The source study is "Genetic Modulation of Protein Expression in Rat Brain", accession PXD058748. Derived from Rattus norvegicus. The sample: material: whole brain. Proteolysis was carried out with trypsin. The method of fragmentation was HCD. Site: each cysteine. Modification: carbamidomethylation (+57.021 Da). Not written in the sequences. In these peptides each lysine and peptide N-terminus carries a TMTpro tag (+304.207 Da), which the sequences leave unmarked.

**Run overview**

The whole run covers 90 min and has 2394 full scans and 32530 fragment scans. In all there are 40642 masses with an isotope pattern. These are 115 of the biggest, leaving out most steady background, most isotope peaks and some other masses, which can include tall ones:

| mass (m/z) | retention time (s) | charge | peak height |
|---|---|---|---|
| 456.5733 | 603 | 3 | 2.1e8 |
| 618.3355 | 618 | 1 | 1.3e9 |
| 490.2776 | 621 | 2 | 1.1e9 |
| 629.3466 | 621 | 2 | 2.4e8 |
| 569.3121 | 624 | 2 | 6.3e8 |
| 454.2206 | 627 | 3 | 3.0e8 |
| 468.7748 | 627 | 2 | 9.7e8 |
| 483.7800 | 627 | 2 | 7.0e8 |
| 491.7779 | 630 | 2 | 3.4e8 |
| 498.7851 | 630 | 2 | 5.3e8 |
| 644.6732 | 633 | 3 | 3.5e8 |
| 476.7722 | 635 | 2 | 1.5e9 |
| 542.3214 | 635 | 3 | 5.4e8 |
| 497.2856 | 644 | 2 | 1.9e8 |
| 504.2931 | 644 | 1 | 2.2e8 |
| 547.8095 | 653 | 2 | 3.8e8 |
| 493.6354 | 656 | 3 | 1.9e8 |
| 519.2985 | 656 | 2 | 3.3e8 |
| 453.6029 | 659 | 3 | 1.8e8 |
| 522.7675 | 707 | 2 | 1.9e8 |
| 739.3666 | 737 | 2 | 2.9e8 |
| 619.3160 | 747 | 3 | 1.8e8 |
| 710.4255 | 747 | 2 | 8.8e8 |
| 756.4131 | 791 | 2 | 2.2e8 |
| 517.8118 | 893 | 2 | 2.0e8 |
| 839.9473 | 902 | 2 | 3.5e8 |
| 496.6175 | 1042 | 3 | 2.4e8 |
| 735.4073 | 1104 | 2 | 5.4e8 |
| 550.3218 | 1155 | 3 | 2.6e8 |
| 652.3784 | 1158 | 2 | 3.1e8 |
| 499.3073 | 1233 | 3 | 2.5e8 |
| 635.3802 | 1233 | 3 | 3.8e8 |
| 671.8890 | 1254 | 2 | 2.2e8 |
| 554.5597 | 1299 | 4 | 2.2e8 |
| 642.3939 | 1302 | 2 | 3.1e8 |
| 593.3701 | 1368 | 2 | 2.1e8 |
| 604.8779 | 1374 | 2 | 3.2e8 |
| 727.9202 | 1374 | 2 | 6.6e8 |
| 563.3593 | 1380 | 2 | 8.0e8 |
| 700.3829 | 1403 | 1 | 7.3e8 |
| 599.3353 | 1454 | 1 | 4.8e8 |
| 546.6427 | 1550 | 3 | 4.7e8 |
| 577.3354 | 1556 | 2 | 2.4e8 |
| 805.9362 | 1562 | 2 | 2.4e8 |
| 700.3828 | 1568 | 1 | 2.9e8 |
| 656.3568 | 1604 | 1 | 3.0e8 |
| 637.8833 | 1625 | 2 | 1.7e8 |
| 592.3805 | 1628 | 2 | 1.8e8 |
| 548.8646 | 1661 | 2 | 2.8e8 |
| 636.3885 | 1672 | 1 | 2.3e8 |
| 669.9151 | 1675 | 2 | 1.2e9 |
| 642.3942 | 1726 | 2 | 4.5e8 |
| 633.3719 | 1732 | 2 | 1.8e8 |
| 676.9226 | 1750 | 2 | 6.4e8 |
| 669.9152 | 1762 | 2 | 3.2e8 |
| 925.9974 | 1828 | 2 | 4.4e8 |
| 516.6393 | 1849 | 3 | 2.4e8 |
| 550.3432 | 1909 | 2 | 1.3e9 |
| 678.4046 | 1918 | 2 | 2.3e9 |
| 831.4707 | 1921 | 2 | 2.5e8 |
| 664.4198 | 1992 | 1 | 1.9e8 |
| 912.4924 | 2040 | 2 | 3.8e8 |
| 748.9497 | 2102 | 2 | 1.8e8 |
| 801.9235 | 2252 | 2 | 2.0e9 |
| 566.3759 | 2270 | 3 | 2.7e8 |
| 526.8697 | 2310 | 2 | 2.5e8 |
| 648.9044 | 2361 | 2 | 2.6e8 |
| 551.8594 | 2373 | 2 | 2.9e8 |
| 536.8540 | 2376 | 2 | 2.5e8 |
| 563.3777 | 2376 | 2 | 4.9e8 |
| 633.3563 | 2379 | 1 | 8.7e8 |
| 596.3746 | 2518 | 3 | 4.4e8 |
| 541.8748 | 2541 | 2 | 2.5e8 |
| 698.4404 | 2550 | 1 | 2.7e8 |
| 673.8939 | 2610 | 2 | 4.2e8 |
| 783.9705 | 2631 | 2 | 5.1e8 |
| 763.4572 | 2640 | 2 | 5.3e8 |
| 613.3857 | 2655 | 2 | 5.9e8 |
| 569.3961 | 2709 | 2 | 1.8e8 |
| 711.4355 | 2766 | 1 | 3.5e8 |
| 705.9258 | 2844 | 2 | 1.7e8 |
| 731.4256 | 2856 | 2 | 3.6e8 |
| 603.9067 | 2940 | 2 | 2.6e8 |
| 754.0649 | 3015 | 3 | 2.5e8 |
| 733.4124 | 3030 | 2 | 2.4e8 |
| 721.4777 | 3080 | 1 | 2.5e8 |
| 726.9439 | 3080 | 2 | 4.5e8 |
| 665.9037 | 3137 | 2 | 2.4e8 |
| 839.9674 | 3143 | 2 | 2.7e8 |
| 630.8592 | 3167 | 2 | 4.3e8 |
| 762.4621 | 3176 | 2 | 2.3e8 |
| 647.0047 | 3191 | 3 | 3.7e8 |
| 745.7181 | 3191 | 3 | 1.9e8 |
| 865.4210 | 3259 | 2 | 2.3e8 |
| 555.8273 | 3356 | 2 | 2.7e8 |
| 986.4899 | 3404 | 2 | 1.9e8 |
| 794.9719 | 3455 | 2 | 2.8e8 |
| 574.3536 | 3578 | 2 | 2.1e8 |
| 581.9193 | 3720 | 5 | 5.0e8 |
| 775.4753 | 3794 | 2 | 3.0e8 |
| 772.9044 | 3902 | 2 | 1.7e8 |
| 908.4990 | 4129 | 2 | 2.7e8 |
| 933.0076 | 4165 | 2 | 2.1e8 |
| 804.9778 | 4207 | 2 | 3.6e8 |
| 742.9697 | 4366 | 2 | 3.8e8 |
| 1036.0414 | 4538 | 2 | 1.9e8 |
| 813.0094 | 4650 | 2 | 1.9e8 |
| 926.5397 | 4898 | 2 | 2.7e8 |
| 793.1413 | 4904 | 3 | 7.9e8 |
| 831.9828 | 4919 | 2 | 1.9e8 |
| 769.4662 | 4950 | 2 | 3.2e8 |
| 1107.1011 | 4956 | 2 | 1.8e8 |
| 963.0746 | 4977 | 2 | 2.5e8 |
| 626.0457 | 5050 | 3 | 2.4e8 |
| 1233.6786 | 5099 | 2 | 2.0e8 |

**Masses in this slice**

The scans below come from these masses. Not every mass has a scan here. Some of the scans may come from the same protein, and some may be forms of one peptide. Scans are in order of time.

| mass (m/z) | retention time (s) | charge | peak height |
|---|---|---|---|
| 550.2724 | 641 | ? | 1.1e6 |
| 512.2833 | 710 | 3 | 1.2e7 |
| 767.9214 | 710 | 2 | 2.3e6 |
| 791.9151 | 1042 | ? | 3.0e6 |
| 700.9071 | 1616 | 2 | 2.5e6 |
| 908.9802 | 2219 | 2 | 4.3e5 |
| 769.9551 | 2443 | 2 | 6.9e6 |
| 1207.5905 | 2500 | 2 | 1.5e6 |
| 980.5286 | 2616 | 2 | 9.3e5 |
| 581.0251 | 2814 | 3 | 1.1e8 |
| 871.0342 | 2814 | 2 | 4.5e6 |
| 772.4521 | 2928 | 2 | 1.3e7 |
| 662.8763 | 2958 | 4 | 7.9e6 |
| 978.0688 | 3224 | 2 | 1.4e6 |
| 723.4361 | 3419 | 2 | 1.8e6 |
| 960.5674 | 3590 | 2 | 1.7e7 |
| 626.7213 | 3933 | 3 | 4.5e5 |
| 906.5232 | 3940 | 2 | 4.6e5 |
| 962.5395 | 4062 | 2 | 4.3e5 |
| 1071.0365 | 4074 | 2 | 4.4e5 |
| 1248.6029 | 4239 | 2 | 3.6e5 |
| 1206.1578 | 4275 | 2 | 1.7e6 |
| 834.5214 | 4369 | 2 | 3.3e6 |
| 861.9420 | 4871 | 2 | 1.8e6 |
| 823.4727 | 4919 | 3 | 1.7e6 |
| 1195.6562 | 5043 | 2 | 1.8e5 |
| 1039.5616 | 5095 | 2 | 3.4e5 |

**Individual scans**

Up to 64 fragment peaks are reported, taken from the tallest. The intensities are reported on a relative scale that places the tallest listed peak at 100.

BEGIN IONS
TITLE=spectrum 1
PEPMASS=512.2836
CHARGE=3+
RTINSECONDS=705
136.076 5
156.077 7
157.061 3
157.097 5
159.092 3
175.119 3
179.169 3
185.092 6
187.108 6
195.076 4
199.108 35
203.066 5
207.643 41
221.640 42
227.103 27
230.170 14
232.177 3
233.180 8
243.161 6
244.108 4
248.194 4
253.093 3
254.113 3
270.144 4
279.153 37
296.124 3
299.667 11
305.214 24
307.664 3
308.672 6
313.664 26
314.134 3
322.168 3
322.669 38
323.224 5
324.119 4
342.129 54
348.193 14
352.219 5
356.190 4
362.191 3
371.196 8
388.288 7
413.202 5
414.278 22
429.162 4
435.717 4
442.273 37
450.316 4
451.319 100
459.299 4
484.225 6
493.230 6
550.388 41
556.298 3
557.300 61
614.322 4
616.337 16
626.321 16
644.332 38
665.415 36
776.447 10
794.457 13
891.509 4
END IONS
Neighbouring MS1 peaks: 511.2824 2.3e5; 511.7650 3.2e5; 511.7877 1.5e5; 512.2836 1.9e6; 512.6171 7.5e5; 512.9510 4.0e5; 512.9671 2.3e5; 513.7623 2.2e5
Peak assignments:
  451.319 y1 +K
  550.388 y2 +V
  665.415 y3 +D
  794.457 y4 +E
  891.509 y5 +P
  442.273 b1 +H
  221.640 b1^2+
  557.300 b2 +D
  279.153 b2^2+
  644.332 b3 +S
  322.669 b3^2+
  371.196 b4^2+ +P
  435.717 b5^2+ +E
  493.230 b6^2+ +D
  776.447 y4-18
  626.321 b3-18
  313.664 b3-18^2+
  362.191 b4-18^2+
  484.225 b6-18^2+
  414.278 a1
  616.337 a3
  157.097 internal-SP-28
  185.092 internal-SP
  199.108 internal-PE-28
  203.066 internal-DS
  227.103 internal-PE
  296.124 internal-SPE-18
  314.134 internal-SPE
  324.119 internal-PED-18
  342.129 internal-PED
  429.162 internal-DSPE
  305.214 intact tag
Proposed sequence: HDSPEDVK, very strong
Source protein: Stress-induced-phosphoprotein 1 (Stip1, O35814)

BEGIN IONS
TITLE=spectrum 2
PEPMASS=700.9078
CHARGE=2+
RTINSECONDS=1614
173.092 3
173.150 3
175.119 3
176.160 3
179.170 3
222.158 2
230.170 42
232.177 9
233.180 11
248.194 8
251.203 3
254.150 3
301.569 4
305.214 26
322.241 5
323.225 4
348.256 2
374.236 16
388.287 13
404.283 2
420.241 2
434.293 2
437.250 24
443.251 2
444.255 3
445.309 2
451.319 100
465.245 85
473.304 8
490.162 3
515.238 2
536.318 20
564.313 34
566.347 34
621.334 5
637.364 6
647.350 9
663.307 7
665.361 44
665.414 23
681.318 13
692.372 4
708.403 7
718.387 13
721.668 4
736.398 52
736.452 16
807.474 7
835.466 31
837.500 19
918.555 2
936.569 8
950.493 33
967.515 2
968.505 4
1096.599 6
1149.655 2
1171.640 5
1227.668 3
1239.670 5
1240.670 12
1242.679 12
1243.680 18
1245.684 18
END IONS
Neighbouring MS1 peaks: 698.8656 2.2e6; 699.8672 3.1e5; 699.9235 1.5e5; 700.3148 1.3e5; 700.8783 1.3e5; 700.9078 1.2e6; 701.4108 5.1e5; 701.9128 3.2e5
Peak assignments:
  451.319 y1 +K
  566.347 y2 +D
  665.414 y3 +V
  736.452 y4 +A
  837.500 y5 +T
  936.569 y6 +V
  465.245 b1 +C
  564.313 b2 +V
  665.361 b3 +T
  736.398 b4 +A
  835.466 b5 +V
  950.493 b6 +D
  434.293 y1-17
  918.555 y6-18
  647.350 b3-18
  718.387 b4-18
  437.250 a1
  536.318 a2
  637.364 a3
  708.403 a4
  807.474 a5
  173.092 internal-TA
  305.214 intact tag
Proposed sequence: CVTAVDK, very strong
Source protein: Triple functional domain protein (Trio, F1M0Z1)

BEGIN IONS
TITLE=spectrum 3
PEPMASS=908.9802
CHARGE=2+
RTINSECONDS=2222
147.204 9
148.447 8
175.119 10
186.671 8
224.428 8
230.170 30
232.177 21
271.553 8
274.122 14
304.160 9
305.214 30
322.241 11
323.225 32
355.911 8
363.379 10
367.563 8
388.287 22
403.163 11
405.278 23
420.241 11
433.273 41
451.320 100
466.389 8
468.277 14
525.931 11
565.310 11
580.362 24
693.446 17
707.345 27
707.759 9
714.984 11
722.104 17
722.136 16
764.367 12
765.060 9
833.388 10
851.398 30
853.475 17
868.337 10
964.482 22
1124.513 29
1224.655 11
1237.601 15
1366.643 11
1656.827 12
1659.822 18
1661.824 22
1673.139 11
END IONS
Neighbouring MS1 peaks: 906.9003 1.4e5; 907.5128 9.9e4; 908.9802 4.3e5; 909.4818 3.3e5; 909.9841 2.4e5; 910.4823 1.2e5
Peak assignments:
  451.320 y1 +K
  580.362 y2 +E
  693.446 y3 +L
  853.475 y4 +C
  1224.655 y8
  433.273 b1 +Q
  707.345 b3 +CN
  764.367 b4 +G
  851.398 b5 +S
  964.482 b6 +L
  1124.513 b7 +C
  1237.601 b8 +L
  1366.643 b9 +E
  833.388 b5-18
  405.278 a1
  565.310 a2
  274.122 internal-LC
  403.163 internal-CLE
  305.214 intact tag
Proposed sequence: QCNGSLCLEK, very strong
Source protein: BCL11 transcription factor A (Bcl11a, A0A8I6ATN1)

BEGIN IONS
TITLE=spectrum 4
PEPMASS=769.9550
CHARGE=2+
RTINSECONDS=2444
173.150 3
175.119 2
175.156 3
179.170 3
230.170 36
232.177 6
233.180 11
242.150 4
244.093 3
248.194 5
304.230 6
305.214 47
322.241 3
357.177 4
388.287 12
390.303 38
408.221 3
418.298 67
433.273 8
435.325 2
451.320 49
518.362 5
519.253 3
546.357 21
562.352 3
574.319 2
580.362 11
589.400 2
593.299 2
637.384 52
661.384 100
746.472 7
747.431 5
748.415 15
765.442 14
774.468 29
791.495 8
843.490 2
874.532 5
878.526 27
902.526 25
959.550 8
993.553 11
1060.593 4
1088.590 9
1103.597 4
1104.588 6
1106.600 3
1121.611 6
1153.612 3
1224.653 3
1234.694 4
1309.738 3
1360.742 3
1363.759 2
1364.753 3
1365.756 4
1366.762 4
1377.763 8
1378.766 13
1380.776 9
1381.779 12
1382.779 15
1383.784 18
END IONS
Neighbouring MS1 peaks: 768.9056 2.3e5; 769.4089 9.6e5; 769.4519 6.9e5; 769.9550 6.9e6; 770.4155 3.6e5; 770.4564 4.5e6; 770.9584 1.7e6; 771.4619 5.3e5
Peak assignments:
  451.320 y1 +K
  580.362 y2 +E
  637.384 y3 +G
  765.442 y4 +Q
  878.526 y5 +L
  993.553 y6 +D
  1121.611 y7 +Q
  418.298 b1 +L
  546.357 b2 +Q
  661.384 b3 +D
  774.468 b4 +L
  902.526 b5 +Q
  959.550 b6 +G
  1088.590 b7 +E
  562.352 y2-18
  747.431 y4-18
  748.415 y4-17
  1103.597 y7-18
  1104.588 y7-17
  390.303 a1
  518.362 a2
  746.472 a4
  874.532 a5
  1060.593 a7
  242.150 internal-LQ
  244.093 internal-QD
  357.177 internal-QDL
  305.214 intact tag
Proposed sequence: LQDLQGEK, very strong
Source protein: Protein diaphanous homolog 1 (Diaph1, F1M775)

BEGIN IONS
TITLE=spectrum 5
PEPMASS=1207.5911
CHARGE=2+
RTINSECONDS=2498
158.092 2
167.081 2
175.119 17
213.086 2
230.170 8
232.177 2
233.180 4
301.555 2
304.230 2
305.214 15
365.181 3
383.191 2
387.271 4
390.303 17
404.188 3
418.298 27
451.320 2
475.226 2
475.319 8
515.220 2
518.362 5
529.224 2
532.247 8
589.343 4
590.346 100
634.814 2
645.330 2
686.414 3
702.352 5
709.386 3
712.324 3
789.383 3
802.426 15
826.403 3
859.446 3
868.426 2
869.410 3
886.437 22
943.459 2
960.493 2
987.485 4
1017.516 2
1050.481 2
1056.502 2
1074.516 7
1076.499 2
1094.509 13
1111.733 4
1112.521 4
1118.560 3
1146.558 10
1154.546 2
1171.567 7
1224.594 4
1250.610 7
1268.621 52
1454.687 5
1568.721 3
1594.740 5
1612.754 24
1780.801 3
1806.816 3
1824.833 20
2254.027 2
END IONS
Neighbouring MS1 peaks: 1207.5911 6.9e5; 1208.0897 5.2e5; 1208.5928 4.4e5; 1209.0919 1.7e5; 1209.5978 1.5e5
Peak assignments:
  175.119 y1 +R
  404.188 y4 +GGD
  475.226 y5 +A
  532.247 y6 +G
  645.330 y7 +L
  702.352 y8 +G
  789.383 y9 +S
  886.437 y10 +P
  987.485 y11 +T
  1074.516 y12 +S
  1171.567 y13 +P
  1268.621 y14 +P
  634.814 y14^2+
  1454.687 y16 +GE
  1612.754 y18 +GT
  1824.833 y20 +PD
  418.298 b1 +L
  475.319 b2 +G
  590.346 b3 +D
  802.426 b5 +PD
  859.446 b6 +G
  960.493 b7 +T
  1017.516 b8 +G
  1146.558 b9 +E
  158.092 y1-17
  515.220 y6-17
  868.426 y10-18
  869.410 y10-17
  1056.502 y12-18
  1154.546 y13-17
  1250.610 y14-18
  1594.740 y18-18
  1806.816 y20-18
  390.303 a1
  1118.560 a9
  213.086 internal-DP
  383.191 internal-PPST
  305.214 intact tag
Proposed sequence: LGDPDGTGEPPSTPSGLGAGGDR, very strong
Source protein: DM1 locus, WD repeat containing (Dmwd, F1M3D2)

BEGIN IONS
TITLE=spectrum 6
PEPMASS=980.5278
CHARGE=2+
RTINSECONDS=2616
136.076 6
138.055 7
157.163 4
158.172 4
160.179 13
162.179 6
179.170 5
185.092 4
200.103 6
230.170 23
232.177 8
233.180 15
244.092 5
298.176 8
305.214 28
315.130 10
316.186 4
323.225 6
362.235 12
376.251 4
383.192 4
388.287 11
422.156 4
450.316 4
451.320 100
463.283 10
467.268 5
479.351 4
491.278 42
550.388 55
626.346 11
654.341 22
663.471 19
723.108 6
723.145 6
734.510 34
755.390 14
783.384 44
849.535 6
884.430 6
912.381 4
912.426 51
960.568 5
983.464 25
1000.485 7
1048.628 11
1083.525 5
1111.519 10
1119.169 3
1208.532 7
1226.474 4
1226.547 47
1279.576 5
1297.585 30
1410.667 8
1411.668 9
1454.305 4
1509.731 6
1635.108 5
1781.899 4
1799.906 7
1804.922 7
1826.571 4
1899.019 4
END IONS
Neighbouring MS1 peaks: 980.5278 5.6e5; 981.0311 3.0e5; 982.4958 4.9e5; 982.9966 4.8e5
Peak assignments:
  451.320 y1 +K
  550.388 y2 +V
  663.471 y3 +I
  734.510 y4 +A
  849.535 y5 +D
  1048.628 y7 +AQ
  362.235 b1 +G
  491.278 b2 +E
  654.341 b3 +Y
  783.384 b4 +E
  912.426 b5 +E
  983.464 b6 +A
  1111.519 b7 +Q
  1226.547 b8 +D
  1297.585 b9 +A
  1410.667 b10 +I
  1509.731 b11 +V
  960.568 y6-17
  1208.532 b8-18
  1279.576 b9-18
  463.283 a2
  626.346 a3
  755.390 a4
  884.430 a5
  1083.525 a7
  200.103 internal-AQ
  244.092 internal-QD
  315.130 internal-AQD
  422.156 internal-EYE
  136.076 immonium Y
  305.214 intact tag
  1411.668 b10 13C
Proposed sequence: GEYEEAQDAIVK, very strong
Source protein: DNA mismatch repair protein Msh2 (Msh2, P54275)

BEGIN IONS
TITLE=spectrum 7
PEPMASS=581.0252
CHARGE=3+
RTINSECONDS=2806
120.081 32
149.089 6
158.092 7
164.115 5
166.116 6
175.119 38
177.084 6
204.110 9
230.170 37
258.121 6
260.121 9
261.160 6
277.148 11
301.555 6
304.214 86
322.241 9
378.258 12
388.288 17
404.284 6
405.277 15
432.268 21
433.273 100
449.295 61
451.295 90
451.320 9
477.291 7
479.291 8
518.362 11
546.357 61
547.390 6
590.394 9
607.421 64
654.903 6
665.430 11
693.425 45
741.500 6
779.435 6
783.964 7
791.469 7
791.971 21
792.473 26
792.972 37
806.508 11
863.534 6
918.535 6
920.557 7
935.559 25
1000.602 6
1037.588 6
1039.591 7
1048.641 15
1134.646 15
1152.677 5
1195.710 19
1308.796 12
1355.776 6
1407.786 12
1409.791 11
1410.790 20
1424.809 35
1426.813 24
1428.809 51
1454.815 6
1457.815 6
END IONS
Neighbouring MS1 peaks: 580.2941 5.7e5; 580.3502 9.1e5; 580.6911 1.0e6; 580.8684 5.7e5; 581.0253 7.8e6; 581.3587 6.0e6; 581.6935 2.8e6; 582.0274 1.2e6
Peak assignments:
  175.119 y1 +R
  607.421 y2 +K
  304.214 y2^2+
  935.559 y6
  1048.641 y7 +L
  1195.710 y8 +F
  1308.796 y9 +I
  654.903 y9^2+
  433.273 b1 +Q
  546.357 b2 +I
  693.425 b3 +F
  806.508 b4 +L
  863.534 b5 +G
  920.557 b6 +G
  1134.646 b8 +VD
  158.092 y1-17
  590.394 y2-17
  918.535 y6-17
  405.277 a1
  518.362 a2
  665.430 a3
  261.160 internal-IF
  120.081 immonium F
Proposed sequence: QIFLGGVDKR, very strong
Source protein: ADP/ATP translocase 2 (Slc25a5, Q09073)

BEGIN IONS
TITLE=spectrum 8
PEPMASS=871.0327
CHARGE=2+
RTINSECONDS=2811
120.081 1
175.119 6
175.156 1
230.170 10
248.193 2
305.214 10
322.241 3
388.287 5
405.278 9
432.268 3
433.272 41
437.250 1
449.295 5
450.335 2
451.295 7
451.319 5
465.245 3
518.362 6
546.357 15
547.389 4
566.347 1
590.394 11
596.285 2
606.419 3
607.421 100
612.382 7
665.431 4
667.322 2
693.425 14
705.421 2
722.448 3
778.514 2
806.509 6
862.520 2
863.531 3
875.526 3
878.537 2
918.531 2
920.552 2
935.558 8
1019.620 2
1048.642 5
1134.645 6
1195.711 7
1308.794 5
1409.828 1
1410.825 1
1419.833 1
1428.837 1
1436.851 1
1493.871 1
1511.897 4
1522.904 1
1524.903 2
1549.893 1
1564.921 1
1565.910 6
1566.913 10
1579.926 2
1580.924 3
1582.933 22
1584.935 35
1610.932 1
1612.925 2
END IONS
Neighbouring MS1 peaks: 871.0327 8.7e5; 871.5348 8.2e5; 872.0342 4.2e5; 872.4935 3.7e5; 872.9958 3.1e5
Same neutral mass as scan 7, in a different charge state and at about the same time. The peaks in common include that scan's b6, b8, y1, y2, y6, y7, y8 and y9.
Peak assignments:
  175.119 y1 +R
  607.421 y2 +K
  722.448 y3 +D
  878.537 y5 +GV
  935.558 y6 +G
  1048.642 y7 +L
  1195.711 y8 +F
  1308.794 y9 +I
  433.272 b1 +Q
  546.357 b2 +I
  693.425 b3 +F
  806.509 b4 +L
  863.531 b5 +G
  920.552 b6 +G
  1019.620 b7 +V
  1134.645 b8 +D
  590.394 y2-17
  705.421 y3-17
  918.531 y6-17
  405.278 a1
  518.362 a2
  665.431 a3
  778.514 a4
  862.520 prec-17^2+
  120.081 immonium F
  305.214 intact tag
Proposed sequence: QIFLGGVDKR, very strong
Source protein: ADP/ATP translocase 2 (Slc25a5, Q09073)

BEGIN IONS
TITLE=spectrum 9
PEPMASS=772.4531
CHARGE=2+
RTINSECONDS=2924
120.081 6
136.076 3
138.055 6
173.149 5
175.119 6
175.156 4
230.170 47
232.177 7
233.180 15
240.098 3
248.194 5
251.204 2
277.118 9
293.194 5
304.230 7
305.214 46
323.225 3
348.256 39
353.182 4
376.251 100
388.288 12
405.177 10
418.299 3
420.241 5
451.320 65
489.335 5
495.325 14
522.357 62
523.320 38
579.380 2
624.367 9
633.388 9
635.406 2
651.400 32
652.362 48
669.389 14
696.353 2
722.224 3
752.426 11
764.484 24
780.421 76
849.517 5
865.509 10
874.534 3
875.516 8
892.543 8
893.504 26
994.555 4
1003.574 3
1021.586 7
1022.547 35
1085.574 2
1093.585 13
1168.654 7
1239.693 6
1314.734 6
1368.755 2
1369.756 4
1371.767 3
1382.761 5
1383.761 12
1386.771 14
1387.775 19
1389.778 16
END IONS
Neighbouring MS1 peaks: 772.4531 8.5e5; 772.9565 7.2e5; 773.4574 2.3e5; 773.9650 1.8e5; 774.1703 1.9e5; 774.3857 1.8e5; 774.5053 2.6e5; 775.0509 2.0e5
Peak assignments:
  451.320 y1 +K
  522.357 y2 +A
  651.400 y3 +E
  764.484 y4 +L
  892.543 y5 +Q
  1021.586 y6 +E
  1168.654 y7 +F
  376.251 b1 +A
  523.320 b2 +F
  652.362 b3 +E
  780.421 b4 +Q
  893.504 b5 +L
  1022.547 b6 +E
  1093.585 b7 +A
  633.388 y3-18
  874.534 y5-18
  875.516 y5-17
  1003.574 y6-18
  348.256 a1
  495.325 a2
  624.367 a3
  752.426 a4
  865.509 a5
  994.555 a6
  277.118 internal-FE
  405.177 internal-FEQ
  120.081 immonium F
  305.214 intact tag
Proposed sequence: AFEQLEAK, very strong
Source protein: Outer kinetochore KNL1 complex subunit ZWINT (Zwint, Q8VIL3)

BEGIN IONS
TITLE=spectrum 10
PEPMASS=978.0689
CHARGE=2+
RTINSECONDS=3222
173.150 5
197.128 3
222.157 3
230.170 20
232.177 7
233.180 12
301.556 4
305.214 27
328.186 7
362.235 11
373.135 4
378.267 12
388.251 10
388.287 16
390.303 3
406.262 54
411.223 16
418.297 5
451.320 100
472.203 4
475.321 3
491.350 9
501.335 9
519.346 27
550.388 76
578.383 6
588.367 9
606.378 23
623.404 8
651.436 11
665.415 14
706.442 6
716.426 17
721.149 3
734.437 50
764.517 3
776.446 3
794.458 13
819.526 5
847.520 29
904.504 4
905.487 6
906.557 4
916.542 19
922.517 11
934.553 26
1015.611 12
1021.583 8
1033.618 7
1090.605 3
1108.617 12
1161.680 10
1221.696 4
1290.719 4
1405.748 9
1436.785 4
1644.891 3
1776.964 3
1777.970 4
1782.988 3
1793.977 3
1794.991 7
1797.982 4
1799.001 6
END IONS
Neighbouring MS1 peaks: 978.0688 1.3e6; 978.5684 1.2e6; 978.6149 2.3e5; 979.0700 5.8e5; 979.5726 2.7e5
Peak assignments:
  451.320 y1 +K
  550.388 y2 +V
  665.415 y3 +D
  794.458 y4 +E
  922.517 y5 +Q
  1021.583 y6 +V
  1108.617 y7 +S
  1221.696 y8 +L
  1436.785 y10 +SQ
  406.262 b1 +T
  519.346 b2 +L
  606.378 b3 +S
  734.437 b4 +Q
  847.520 b5 +L
  934.553 b6 +S
  1033.618 b7 +V
  1161.680 b8 +Q
  1290.719 b9 +E
  1405.748 b10 +D
  776.446 y4-18
  904.504 y5-18
  905.487 y5-17
  1090.605 y7-18
  501.335 b2-18
  588.367 b3-18
  716.426 b4-18
  916.542 b6-18
  1015.611 b7-18
  378.267 a1
  491.350 a2
  578.383 a3
  706.442 a4
  819.526 a5
  906.557 a6
  373.135 internal-QED
  472.203 internal-VQED
  305.214 intact tag
Proposed sequence: TLSQLSVQEDVK, very strong
Source protein: Activin receptor type-1B (Acvr1b, P80202)

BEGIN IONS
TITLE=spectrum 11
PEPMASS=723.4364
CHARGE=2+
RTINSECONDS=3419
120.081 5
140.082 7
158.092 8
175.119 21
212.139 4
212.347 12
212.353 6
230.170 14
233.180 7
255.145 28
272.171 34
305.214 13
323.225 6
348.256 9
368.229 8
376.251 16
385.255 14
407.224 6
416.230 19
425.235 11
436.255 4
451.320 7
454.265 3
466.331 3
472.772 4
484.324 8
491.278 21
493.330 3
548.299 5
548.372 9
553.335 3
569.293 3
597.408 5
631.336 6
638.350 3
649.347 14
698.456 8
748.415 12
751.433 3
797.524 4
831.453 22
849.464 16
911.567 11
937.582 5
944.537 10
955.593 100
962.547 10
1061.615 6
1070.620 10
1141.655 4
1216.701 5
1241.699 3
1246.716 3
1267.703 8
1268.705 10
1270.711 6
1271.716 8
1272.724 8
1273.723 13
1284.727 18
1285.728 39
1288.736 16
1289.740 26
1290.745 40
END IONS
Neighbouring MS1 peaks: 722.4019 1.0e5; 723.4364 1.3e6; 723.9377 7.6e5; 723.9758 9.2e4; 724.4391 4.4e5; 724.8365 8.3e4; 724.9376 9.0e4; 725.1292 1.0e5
Peak assignments:
  175.119 y1 +R
  272.171 y2 +P
  385.255 y3 +L
  484.324 y4 +V
  597.408 y5 +L
  698.456 y6 +T
  797.524 y7 +V
  955.593 y9 +GT
  1070.620 y10 +D
  376.251 b1 +A
  491.278 b2 +D
  548.299 b3 +G
  649.347 b4 +T
  748.415 b5 +V
  849.464 b6 +T
  962.547 b7 +L
  1061.615 b8 +V
  158.092 y1-17
  255.145 y2-17
  368.229 y3-17
  937.582 y9-18
  631.336 b4-18
  831.453 b6-18
  944.537 b7-18
  348.256 a1
  305.214 intact tag
Proposed sequence: ADGTVTLVLPR, very strong
Source protein: Metallo-beta-lactamase domain-containing protein 1 (Mblac1, Q6AYD1)

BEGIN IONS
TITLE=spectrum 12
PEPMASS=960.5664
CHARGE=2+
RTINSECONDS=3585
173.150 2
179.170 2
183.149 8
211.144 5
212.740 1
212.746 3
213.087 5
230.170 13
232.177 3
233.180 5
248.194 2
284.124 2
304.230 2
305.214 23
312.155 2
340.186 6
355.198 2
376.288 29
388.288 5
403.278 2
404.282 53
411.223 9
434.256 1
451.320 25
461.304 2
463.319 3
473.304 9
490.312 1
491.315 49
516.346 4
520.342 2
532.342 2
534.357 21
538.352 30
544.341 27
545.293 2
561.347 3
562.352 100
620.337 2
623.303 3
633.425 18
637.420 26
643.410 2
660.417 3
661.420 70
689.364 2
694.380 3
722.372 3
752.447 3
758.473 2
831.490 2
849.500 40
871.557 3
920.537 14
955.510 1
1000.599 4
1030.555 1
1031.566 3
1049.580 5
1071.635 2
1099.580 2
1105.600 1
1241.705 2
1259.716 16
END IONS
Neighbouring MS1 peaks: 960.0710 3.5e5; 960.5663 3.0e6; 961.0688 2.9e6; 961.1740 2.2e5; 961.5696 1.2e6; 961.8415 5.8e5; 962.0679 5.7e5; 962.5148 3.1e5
Peak assignments:
  451.320 y1 +K
  538.352 y2 +S
  637.420 y3 +V
  752.447 y4 +D
  849.500 y5 +P
  920.537 y6 +A
  1049.580 y7 +E
  1259.716 y9 +PI
  404.282 b1 +V
  491.315 b2 +S
  562.352 b3 +A
  661.420 b4 +V
  758.473 b5 +P
  871.557 b6 +I
  1000.599 b7 +E
  1071.635 b8 +A
  520.342 y2-18
  831.490 y5-18
  1031.566 y7-18
  1241.705 y9-18
  473.304 b2-18
  544.341 b3-18
  643.410 b4-18
  376.288 a1
  463.319 a2
  534.357 a3
  633.425 a4
  183.149 internal-PI-28
  211.144 internal-PI
  213.087 internal-PD
  284.124 internal-APD
  312.155 internal-PDV
  340.186 internal-PIE
  355.198 internal-SAVP
  411.223 internal-PIEA
  623.303 internal-PIEAPD
  305.214 intact tag
Proposed sequence: VSAVPIEAPDVSK, very strong
Source protein: Protein unc-13 homolog A (Unc13a, Q62768)

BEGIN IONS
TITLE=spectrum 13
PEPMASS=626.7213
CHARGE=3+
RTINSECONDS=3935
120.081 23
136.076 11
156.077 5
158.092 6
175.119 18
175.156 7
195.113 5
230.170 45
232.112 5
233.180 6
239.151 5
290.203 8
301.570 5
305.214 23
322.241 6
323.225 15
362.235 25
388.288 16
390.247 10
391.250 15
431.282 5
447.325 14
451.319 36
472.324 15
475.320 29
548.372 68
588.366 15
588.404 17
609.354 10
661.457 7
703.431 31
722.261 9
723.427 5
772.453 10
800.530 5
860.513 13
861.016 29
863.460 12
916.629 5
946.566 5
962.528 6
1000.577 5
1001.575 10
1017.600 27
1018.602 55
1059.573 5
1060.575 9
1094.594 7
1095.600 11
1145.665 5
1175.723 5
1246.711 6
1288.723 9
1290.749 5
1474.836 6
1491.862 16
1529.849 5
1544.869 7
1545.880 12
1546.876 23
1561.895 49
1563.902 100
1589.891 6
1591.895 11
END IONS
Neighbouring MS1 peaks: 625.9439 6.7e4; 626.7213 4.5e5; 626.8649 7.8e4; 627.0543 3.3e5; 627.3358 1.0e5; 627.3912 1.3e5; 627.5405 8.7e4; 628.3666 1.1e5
Peak assignments:
  451.319 y1 +K
  548.372 y2 +P
  661.457 y3 +I
  916.629 y5 +VR
  1175.723 y7 +CV
  588.366 y7^2+
  1290.749 y8 +D
  362.235 b1 +G
  475.320 b2 +I
  588.404 b3 +I
  703.431 b4 +D
  863.460 b5 +C
  962.528 b6 +V
  609.354 b8^2+ +VR
  800.530 y4-17
  447.325 a2
  305.214 intact tag
Proposed sequence: GIIDCVVRIPK, very strong
Source protein: ADP/ATP translocase 2 (Slc25a5, Q09073) (or a close relative)

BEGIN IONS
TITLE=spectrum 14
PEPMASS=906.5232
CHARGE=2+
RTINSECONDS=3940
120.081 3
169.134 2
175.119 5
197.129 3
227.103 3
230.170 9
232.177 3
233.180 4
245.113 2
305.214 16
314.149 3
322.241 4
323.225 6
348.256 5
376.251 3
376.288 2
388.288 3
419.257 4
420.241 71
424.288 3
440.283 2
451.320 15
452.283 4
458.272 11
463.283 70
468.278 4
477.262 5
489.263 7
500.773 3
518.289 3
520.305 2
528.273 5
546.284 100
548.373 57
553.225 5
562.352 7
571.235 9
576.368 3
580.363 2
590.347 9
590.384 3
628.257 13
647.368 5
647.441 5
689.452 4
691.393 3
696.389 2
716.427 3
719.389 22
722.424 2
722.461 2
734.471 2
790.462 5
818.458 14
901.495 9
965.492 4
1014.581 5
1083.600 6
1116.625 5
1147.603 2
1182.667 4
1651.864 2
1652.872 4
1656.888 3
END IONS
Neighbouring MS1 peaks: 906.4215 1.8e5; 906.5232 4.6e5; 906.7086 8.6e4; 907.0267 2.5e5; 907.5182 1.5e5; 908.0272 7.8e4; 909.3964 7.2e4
Peak assignments:
  451.320 y1 +K
  548.373 y2 +P
  647.441 y3 +V
  734.471 y4 +S
  420.241 b1 +D
  477.262 b2 +G
  590.347 b3 +L
  719.389 b4 +E
  818.458 b5 +V
  965.492 b6 +M[Oxidation]
  901.495 b6-64
  1014.581 b7-64
  1147.603 b8-18
  562.352 a3
  691.393 a4
  790.462 a5
  305.214 intact tag
Proposed sequence: DGLEVM[Oxidation]LSVPK, very strong
Source protein: Triple functional domain protein (Trio, F1M0Z1) (or a close relative)

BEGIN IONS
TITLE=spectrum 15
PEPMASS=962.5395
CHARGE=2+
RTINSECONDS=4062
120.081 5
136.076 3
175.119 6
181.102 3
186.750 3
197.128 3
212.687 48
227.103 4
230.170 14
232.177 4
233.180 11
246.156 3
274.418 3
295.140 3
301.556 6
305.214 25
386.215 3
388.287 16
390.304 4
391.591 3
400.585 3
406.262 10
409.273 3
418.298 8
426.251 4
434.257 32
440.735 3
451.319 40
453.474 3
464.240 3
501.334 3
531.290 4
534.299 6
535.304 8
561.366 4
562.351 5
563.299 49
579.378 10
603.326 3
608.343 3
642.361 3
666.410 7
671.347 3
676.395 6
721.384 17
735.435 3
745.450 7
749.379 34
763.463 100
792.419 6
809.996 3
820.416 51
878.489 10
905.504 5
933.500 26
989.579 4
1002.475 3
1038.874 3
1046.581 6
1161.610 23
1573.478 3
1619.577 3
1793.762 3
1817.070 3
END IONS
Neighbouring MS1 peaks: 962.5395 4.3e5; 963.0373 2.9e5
Peak assignments:
  451.319 y1 +K
  579.378 y2 +Q
  666.410 y3 +S
  763.463 y4 +P
  878.489 y5 +D
  434.257 b1 +E
  563.299 b2 +E
  749.379 b3 +W
  820.416 b4 +A
  933.500 b5 +L
  1046.581 b6 +L
  1161.610 b7 +D
  561.366 y2-18
  562.351 y2-17
  745.450 y4-18
  406.262 a1
  535.304 a2
  721.384 a3
  792.419 a4
  905.504 a5
  305.214 intact tag
Proposed sequence: EEWALLDPSQK, very strong
Source protein: Zinc finger protein 808 like 1 (Zfp808l1, A0A8I6AWV7)

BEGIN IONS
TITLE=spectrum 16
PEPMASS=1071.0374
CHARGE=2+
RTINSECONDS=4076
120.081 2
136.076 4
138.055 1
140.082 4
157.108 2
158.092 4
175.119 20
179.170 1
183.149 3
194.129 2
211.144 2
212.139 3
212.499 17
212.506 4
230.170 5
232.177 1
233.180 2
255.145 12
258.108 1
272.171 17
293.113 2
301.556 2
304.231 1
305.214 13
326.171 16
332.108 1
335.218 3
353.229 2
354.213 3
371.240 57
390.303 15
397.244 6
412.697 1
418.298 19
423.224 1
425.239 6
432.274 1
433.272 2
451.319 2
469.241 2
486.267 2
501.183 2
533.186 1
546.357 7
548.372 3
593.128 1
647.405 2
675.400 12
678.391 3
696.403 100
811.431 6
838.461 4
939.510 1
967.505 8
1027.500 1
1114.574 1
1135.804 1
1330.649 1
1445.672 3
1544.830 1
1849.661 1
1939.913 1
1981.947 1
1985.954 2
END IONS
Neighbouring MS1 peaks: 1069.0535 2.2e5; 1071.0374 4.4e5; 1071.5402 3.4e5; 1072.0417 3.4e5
Peak assignments:
  175.119 y1 +R
  272.171 y2 +P
  371.240 y3 +V
  486.267 y4 +D
  696.403 y6 +PI
  811.431 y7 +D
  1027.500 y9 +TD
  418.298 b1 +I
  546.357 b2 +Q
  675.400 b3 +E
  838.461 b4 +Y
  967.505 b5 +E
  1114.574 b6 +F
  1330.649 b8 +TD
  1445.672 b9 +D
  157.108 y1-18
  158.092 y1-17
  255.145 y2-17
  353.229 y3-18
  354.213 y3-17
  469.241 y4-17
  678.391 y6-18
  390.303 a1
  647.405 a3
  939.510 a5
  183.149 internal-PI-28
  211.144 internal-PI
  258.108 internal-QE
  293.113 internal-EY
  326.171 internal-DPI
  332.108 internal-TDD
  425.239 internal-PIDV
  120.081 immonium F
  136.076 immonium Y
  305.214 intact tag
Proposed sequence: IQEYEFTDDPIDVPR, very strong
Source protein: Transcriptional adapter 3 (Tada3, Q4V8F5)

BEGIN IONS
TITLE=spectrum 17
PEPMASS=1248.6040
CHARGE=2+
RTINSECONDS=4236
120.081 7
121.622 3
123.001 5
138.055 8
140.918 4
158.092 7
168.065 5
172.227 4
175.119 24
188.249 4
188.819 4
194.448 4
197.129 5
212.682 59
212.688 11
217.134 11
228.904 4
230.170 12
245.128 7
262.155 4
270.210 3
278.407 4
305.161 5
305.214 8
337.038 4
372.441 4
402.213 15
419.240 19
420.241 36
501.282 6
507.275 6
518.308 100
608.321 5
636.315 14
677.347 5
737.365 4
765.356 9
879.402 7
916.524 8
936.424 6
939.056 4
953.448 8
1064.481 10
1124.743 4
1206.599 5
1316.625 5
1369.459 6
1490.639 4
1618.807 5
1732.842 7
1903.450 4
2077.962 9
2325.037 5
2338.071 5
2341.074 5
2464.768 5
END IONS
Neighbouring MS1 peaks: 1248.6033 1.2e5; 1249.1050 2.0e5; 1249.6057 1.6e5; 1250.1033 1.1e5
Peak assignments:
  175.119 y1 +R
  419.240 y3 +PF
  518.308 y4 +V
  916.524 y8
  420.241 b1 +D
  507.275 b2 +S
  636.315 b3 +E
  765.356 b4 +E
  879.402 b5 +N
  936.424 b6 +G
  1064.481 b7 +Q
  2077.962 b16
  158.092 y1-17
  305.161 y2-17
  402.213 y3-17
  501.282 y4-17
  1316.625 y11-17
  608.321 a3
  737.365 a4
  197.129 internal-VP
  217.134 internal-PF-28
  245.128 internal-PF
  120.081 immonium F
  305.214 intact tag
Proposed sequence: DSEENGQVQCELLGDVPFR, very strong
Source protein: Protocadherin 10 (Pcdh10, D3ZRX7)

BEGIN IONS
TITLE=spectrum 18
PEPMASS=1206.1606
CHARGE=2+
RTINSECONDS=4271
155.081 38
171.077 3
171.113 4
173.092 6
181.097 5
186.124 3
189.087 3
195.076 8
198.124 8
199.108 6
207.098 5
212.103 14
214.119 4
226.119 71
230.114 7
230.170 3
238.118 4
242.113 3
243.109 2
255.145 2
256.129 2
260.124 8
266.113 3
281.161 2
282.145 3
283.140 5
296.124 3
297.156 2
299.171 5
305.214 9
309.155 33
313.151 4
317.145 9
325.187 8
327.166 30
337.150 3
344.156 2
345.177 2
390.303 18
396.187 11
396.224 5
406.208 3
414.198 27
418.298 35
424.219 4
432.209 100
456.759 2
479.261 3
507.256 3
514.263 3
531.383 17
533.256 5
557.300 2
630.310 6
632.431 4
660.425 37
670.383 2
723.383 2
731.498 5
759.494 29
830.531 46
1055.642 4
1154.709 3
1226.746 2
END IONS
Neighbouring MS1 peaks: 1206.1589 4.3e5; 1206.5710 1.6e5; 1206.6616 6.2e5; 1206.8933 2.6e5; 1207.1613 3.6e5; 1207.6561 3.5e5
Peak assignments:
  207.098 y2 +TS
  432.209 y5 +PGA
  533.256 y6 +T
  630.310 y7 +P
  418.298 b1 +I
  531.383 b2 +I
  660.425 b3 +E
  759.494 b4 +V
  830.531 b5 +A
  1055.642 b7 +PQ
  1154.709 b8 +V
  189.087 y2-18
  260.124 y3-18
  317.145 y4-18
  414.198 y5-18
  390.303 a1
  632.431 a3
  731.498 a4
  155.081 internal-PG
  171.113 internal-VA
  173.092 internal-AT
  181.097 internal-PT-18
  186.124 internal-NV-28
  198.124 internal-PQ-28
  199.108 internal-PT
  212.103 internal-NP
  214.119 internal-NV
  226.119 internal-PQ
  230.114 internal-TQ
  238.118 internal-TPG-18
  243.109 internal-QN
  256.129 internal-TPG
  297.156 internal-APQ
  299.171 internal-QVA
  313.151 internal-NPT
  325.187 internal-PQV
  327.166 internal-TPGA
  344.156 internal-TQN
  396.224 internal-VAPQ
  424.219 internal-PTPGA
  305.214 intact tag
Proposed sequence: IIEVAPQVATQNVNPTPGATS, very strong
Source protein: Selenide, water dikinase 1 (Sephs1, A6JLZ9)

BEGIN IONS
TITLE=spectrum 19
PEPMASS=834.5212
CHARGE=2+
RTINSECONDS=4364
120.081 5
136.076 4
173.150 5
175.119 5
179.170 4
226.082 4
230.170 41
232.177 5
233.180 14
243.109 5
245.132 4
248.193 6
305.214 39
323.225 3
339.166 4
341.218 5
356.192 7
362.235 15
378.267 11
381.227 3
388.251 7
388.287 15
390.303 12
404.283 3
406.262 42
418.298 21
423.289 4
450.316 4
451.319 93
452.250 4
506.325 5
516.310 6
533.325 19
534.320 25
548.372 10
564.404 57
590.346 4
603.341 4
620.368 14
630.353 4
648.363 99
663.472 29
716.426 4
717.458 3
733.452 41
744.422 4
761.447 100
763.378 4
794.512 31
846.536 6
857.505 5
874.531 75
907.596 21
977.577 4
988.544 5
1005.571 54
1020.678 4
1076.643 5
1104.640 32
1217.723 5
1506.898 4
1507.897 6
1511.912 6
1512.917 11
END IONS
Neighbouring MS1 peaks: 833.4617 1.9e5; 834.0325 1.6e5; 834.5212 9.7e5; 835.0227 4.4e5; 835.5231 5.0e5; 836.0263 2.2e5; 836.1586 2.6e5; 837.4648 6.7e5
Peak assignments:
  451.319 y1 +K
  564.404 y2 +L
  663.472 y3 +V
  794.512 y4 +M
  907.596 y5 +I
  1020.678 y6 +I
  406.262 b1 +T
  534.320 b2 +Q
  648.363 b3 +N
  761.447 b4 +I
  874.531 b5 +I
  1005.571 b6 +M
  1104.640 b7 +V
  1217.723 b8 +L
  516.310 b2-18
  630.353 b3-18
  744.422 b4-17
  857.505 b5-17
  988.544 b6-17
  378.267 a1
  506.325 a2
  620.368 a3
  733.452 a4
  846.536 a5
  977.577 a6
  1076.643 a7
  243.109 internal-QN
  245.132 internal-IM
  341.218 internal-NII
  356.192 internal-QNI
  305.214 intact tag
Proposed sequence: TQNIIMVLK, very strong
Source protein: Protein unc-13 homolog A (Unc13a, Q62768)

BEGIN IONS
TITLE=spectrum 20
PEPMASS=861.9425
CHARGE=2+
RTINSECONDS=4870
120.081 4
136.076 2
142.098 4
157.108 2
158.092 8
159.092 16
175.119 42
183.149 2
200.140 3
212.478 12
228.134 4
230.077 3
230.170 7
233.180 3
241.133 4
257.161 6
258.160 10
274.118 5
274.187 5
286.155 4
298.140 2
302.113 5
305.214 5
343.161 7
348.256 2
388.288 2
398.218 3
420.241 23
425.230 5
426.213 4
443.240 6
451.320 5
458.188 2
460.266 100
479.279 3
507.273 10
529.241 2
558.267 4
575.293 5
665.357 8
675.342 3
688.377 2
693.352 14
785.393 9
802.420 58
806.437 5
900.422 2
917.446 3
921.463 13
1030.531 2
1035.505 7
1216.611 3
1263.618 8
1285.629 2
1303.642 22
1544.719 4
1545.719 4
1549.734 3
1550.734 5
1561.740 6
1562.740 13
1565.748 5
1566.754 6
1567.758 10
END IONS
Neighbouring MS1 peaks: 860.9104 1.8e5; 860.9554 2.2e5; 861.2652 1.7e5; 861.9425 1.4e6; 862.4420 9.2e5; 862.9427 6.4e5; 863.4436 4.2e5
Peak assignments:
  175.119 y1 +R
  274.187 y2 +V
  460.266 y3 +W
  575.293 y4 +D
  688.377 y5 +I
  802.420 y6 +N
  917.446 y7 +D
  1030.531 y8 +L
  1216.611 y9 +W
  1303.642 y10 +S
  420.241 b1 +D
  507.273 b2 +S
  693.352 b3 +W
  806.437 b4 +L
  921.463 b5 +D
  1035.505 b6 +N
  1263.618 b8 +ID
  157.108 y1-18
  158.092 y1-17
  257.161 y2-17
  443.240 y3-17
  558.267 y4-17
  785.393 y6-17
  900.422 y7-17
  1285.629 y10-18
  675.342 b3-18
  479.279 a2
  665.357 a3
  200.140 internal-NI-28
  228.134 internal-NI
  230.077 internal-DN
  258.160 internal-WV-28
  274.118 internal-SW
  286.155 internal-WV
  302.113 internal-DW
  343.161 internal-LDN
  458.188 internal-DNID
  529.241 internal-WLDN
  159.092 immonium W
  305.214 intact tag
Proposed sequence: DSWLDNIDWVR, very strong
Source protein: CD2 antigen cytoplasmic tail-binding protein 2 (Cd2bp2, F7FJA7)

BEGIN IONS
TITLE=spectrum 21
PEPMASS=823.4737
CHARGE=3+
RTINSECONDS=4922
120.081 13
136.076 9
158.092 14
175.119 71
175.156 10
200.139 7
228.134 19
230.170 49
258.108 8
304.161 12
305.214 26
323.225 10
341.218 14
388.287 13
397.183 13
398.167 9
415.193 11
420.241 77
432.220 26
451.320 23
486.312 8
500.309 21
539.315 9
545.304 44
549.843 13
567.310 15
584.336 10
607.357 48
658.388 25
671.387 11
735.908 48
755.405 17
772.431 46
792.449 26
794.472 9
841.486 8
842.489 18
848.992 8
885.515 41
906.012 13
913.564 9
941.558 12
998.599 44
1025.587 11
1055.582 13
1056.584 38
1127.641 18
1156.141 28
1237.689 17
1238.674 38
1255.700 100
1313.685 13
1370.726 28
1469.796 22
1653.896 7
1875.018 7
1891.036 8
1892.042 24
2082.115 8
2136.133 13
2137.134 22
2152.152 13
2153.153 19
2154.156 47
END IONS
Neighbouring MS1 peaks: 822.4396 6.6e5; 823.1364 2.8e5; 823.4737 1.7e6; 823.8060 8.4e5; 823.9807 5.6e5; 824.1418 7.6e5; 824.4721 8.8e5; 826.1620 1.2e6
Peak assignments:
  175.119 y1 +R
  304.161 y2 +E
  432.220 y3 +Q
  545.304 y4 +I
  658.388 y5 +I
  772.431 y6 +N
  885.515 y7 +I
  998.599 y8 +I
  1127.641 y9 +E
  1255.700 y10 +Q
  1370.726 y11 +D
  1469.796 y12 +V
  420.241 b1 +D
  567.310 b2 +F
  500.309 b3^2+ +K
  549.843 b4^2+ +V
  607.357 b5^2+ +D
  671.387 b6^2+ +Q
  735.908 b7^2+ +E
  792.449 b8^2+ +I
  848.992 b9^2+ +I
  906.012 b10^2+ +N
  158.092 y1-17
  415.193 y3-17
  755.405 y6-17
  1237.689 y10-18
  1238.674 y10-17
  539.315 a2
  200.139 internal-IN-28
  228.134 internal-IN
  258.108 internal-QE
  341.218 internal-IIN
  794.472 internal-FKVD
  120.081 immonium F
  305.214 intact tag
Proposed sequence: DFKVDQEIINIIQER, very strong
Source protein: NADH dehydrogenase [ubiquinone] 1 beta subcomplex subunit 10 (Ndufb10, A6HCX0)

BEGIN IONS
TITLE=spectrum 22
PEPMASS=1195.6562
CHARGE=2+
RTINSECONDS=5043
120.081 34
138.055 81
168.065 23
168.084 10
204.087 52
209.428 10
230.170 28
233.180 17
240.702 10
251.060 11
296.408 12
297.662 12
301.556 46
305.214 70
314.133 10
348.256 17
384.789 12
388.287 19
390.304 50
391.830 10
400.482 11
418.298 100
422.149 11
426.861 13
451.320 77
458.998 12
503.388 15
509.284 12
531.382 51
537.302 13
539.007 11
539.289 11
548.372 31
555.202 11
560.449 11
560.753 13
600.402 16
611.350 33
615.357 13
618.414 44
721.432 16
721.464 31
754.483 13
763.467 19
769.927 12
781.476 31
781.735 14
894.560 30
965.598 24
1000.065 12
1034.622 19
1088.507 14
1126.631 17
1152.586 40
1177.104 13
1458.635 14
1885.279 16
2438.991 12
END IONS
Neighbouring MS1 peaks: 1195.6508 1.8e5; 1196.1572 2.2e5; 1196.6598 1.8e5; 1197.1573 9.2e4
Peak assignments:
  451.320 y1 +K
  611.350 y2 +C
  1152.586 y7
  418.298 b1 +L
  531.382 b2 +I
  618.414 b3 +S
  781.476 b4 +Y
  894.560 b5 +L
  965.598 b6 +A
  600.402 b3-18
  763.467 b4-18
  390.304 a1
  503.388 a2
  314.133 internal-PSE
  305.214 intact tag
Proposed sequence: LISYLACIPSEEVCK, very strong
Source protein: Triple functional domain protein (Trio, F1M0Z1)

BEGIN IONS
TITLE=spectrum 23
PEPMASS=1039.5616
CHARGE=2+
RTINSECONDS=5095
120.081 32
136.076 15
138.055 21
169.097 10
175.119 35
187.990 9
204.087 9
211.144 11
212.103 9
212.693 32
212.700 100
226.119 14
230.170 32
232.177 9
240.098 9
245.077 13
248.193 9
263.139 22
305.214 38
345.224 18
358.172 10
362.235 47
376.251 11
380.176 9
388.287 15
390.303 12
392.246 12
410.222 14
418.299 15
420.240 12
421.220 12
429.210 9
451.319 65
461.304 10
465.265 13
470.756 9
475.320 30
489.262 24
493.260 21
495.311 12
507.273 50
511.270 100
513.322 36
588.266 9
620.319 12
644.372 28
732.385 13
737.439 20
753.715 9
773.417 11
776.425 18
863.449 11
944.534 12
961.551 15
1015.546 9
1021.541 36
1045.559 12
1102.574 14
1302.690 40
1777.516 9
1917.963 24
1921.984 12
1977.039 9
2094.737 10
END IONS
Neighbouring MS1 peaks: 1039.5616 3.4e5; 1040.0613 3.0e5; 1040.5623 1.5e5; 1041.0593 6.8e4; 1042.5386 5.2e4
Peak assignments:
  175.119 y1 +R
  345.224 y3 +AV
  644.372 y6 +AVE
  773.417 y7 +E
  1015.546 y9 +IE
  1102.574 y10 +S
  1302.690 y12 +SL
  362.235 b1 +G
  475.320 b2 +L
  776.425 b4 +WD
  863.449 b5 +S
  1045.559 b7-18
  305.214 intact tag
Proposed sequence: GLWDSLSIEEAVEAVR, very strong
Source protein: PH domain leucine-rich repeat protein phosphatase 1 (Phlpp1, Q9WTR8)

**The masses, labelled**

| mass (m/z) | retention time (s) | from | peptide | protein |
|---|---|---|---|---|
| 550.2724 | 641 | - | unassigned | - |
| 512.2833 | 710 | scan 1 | HDSPEDVK | Stip1 |
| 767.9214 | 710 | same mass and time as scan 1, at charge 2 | HDSPEDVK | Stip1 |
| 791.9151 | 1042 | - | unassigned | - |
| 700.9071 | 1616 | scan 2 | CVTAVDK | Trio |
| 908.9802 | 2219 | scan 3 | QCNGSLCLEK | Bcl11a |
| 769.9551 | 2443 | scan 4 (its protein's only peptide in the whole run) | LQDLQGEK | Diaph1 (rests on one peptide) |
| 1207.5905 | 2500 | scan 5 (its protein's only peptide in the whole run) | LGDPDGTGEPPSTPSGLGAGGDR | Dmwd (rests on one peptide) |
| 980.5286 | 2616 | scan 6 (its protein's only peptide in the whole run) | GEYEEAQDAIVK | Msh2 (rests on one peptide) |
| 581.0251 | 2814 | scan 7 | QIFLGGVDKR | Slc25a5 |
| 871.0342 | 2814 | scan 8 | QIFLGGVDKR | Slc25a5 |
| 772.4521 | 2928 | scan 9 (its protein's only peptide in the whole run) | AFEQLEAK | Zwint (rests on one peptide) |
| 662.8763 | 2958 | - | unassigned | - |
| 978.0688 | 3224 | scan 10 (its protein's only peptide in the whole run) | TLSQLSVQEDVK | Acvr1b (rests on one peptide) |
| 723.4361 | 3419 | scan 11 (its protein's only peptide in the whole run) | ADGTVTLVLPR | Mblac1 (rests on one peptide) |
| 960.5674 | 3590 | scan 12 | VSAVPIEAPDVSK | Unc13a |
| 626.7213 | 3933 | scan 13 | GIIDCVVRIPK | Slc25a5 (or a close relative) |
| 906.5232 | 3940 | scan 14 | DGLEVM[Oxidation]LSVPK | Trio (or a close relative) |
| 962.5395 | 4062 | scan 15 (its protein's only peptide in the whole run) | EEWALLDPSQK | Zfp808l1 (rests on one peptide) |
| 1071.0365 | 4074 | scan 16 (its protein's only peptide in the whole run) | IQEYEFTDDPIDVPR | Tada3 (rests on one peptide) |
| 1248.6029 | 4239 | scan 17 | DSEENGQVQCELLGDVPFR | Pcdh10 |
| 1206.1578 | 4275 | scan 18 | IIEVAPQVATQNVNPTPGATS | Sephs1 |
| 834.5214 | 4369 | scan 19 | TQNIIMVLK | Unc13a |
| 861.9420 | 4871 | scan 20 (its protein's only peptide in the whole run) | DSWLDNIDWVR | Cd2bp2 (rests on one peptide) |
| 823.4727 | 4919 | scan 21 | DFKVDQEIINIIQER | Ndufb10 |
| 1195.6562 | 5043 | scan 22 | LISYLACIPSEEVCK | Trio |
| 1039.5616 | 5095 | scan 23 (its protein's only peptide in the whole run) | GLWDSLSIEEAVEAVR | Phlpp1 (rests on one peptide) |

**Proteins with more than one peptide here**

- Scans 2, 14 and 22: 3 peptides of Triple functional domain protein (Trio, F1M0Z1). These scans cover residues 107-121, 1220-1226 and 1452-1462 of its 3100 residues. 1 of the peptides could also come from a close relative.
- Scans 7, 8 and 13: 2 peptides of ADP/ATP translocase 2 (Slc25a5, Q09073). These scans cover residues 53-63 and 97-106 of its 298 residues. 1 of the peptides could also come from a close relative.
- Scans 12 and 19: 2 peptides of Protein unc-13 homolog A (Unc13a, Q62768). These scans cover residues 401-413 and 633-641 of its 1735 residues.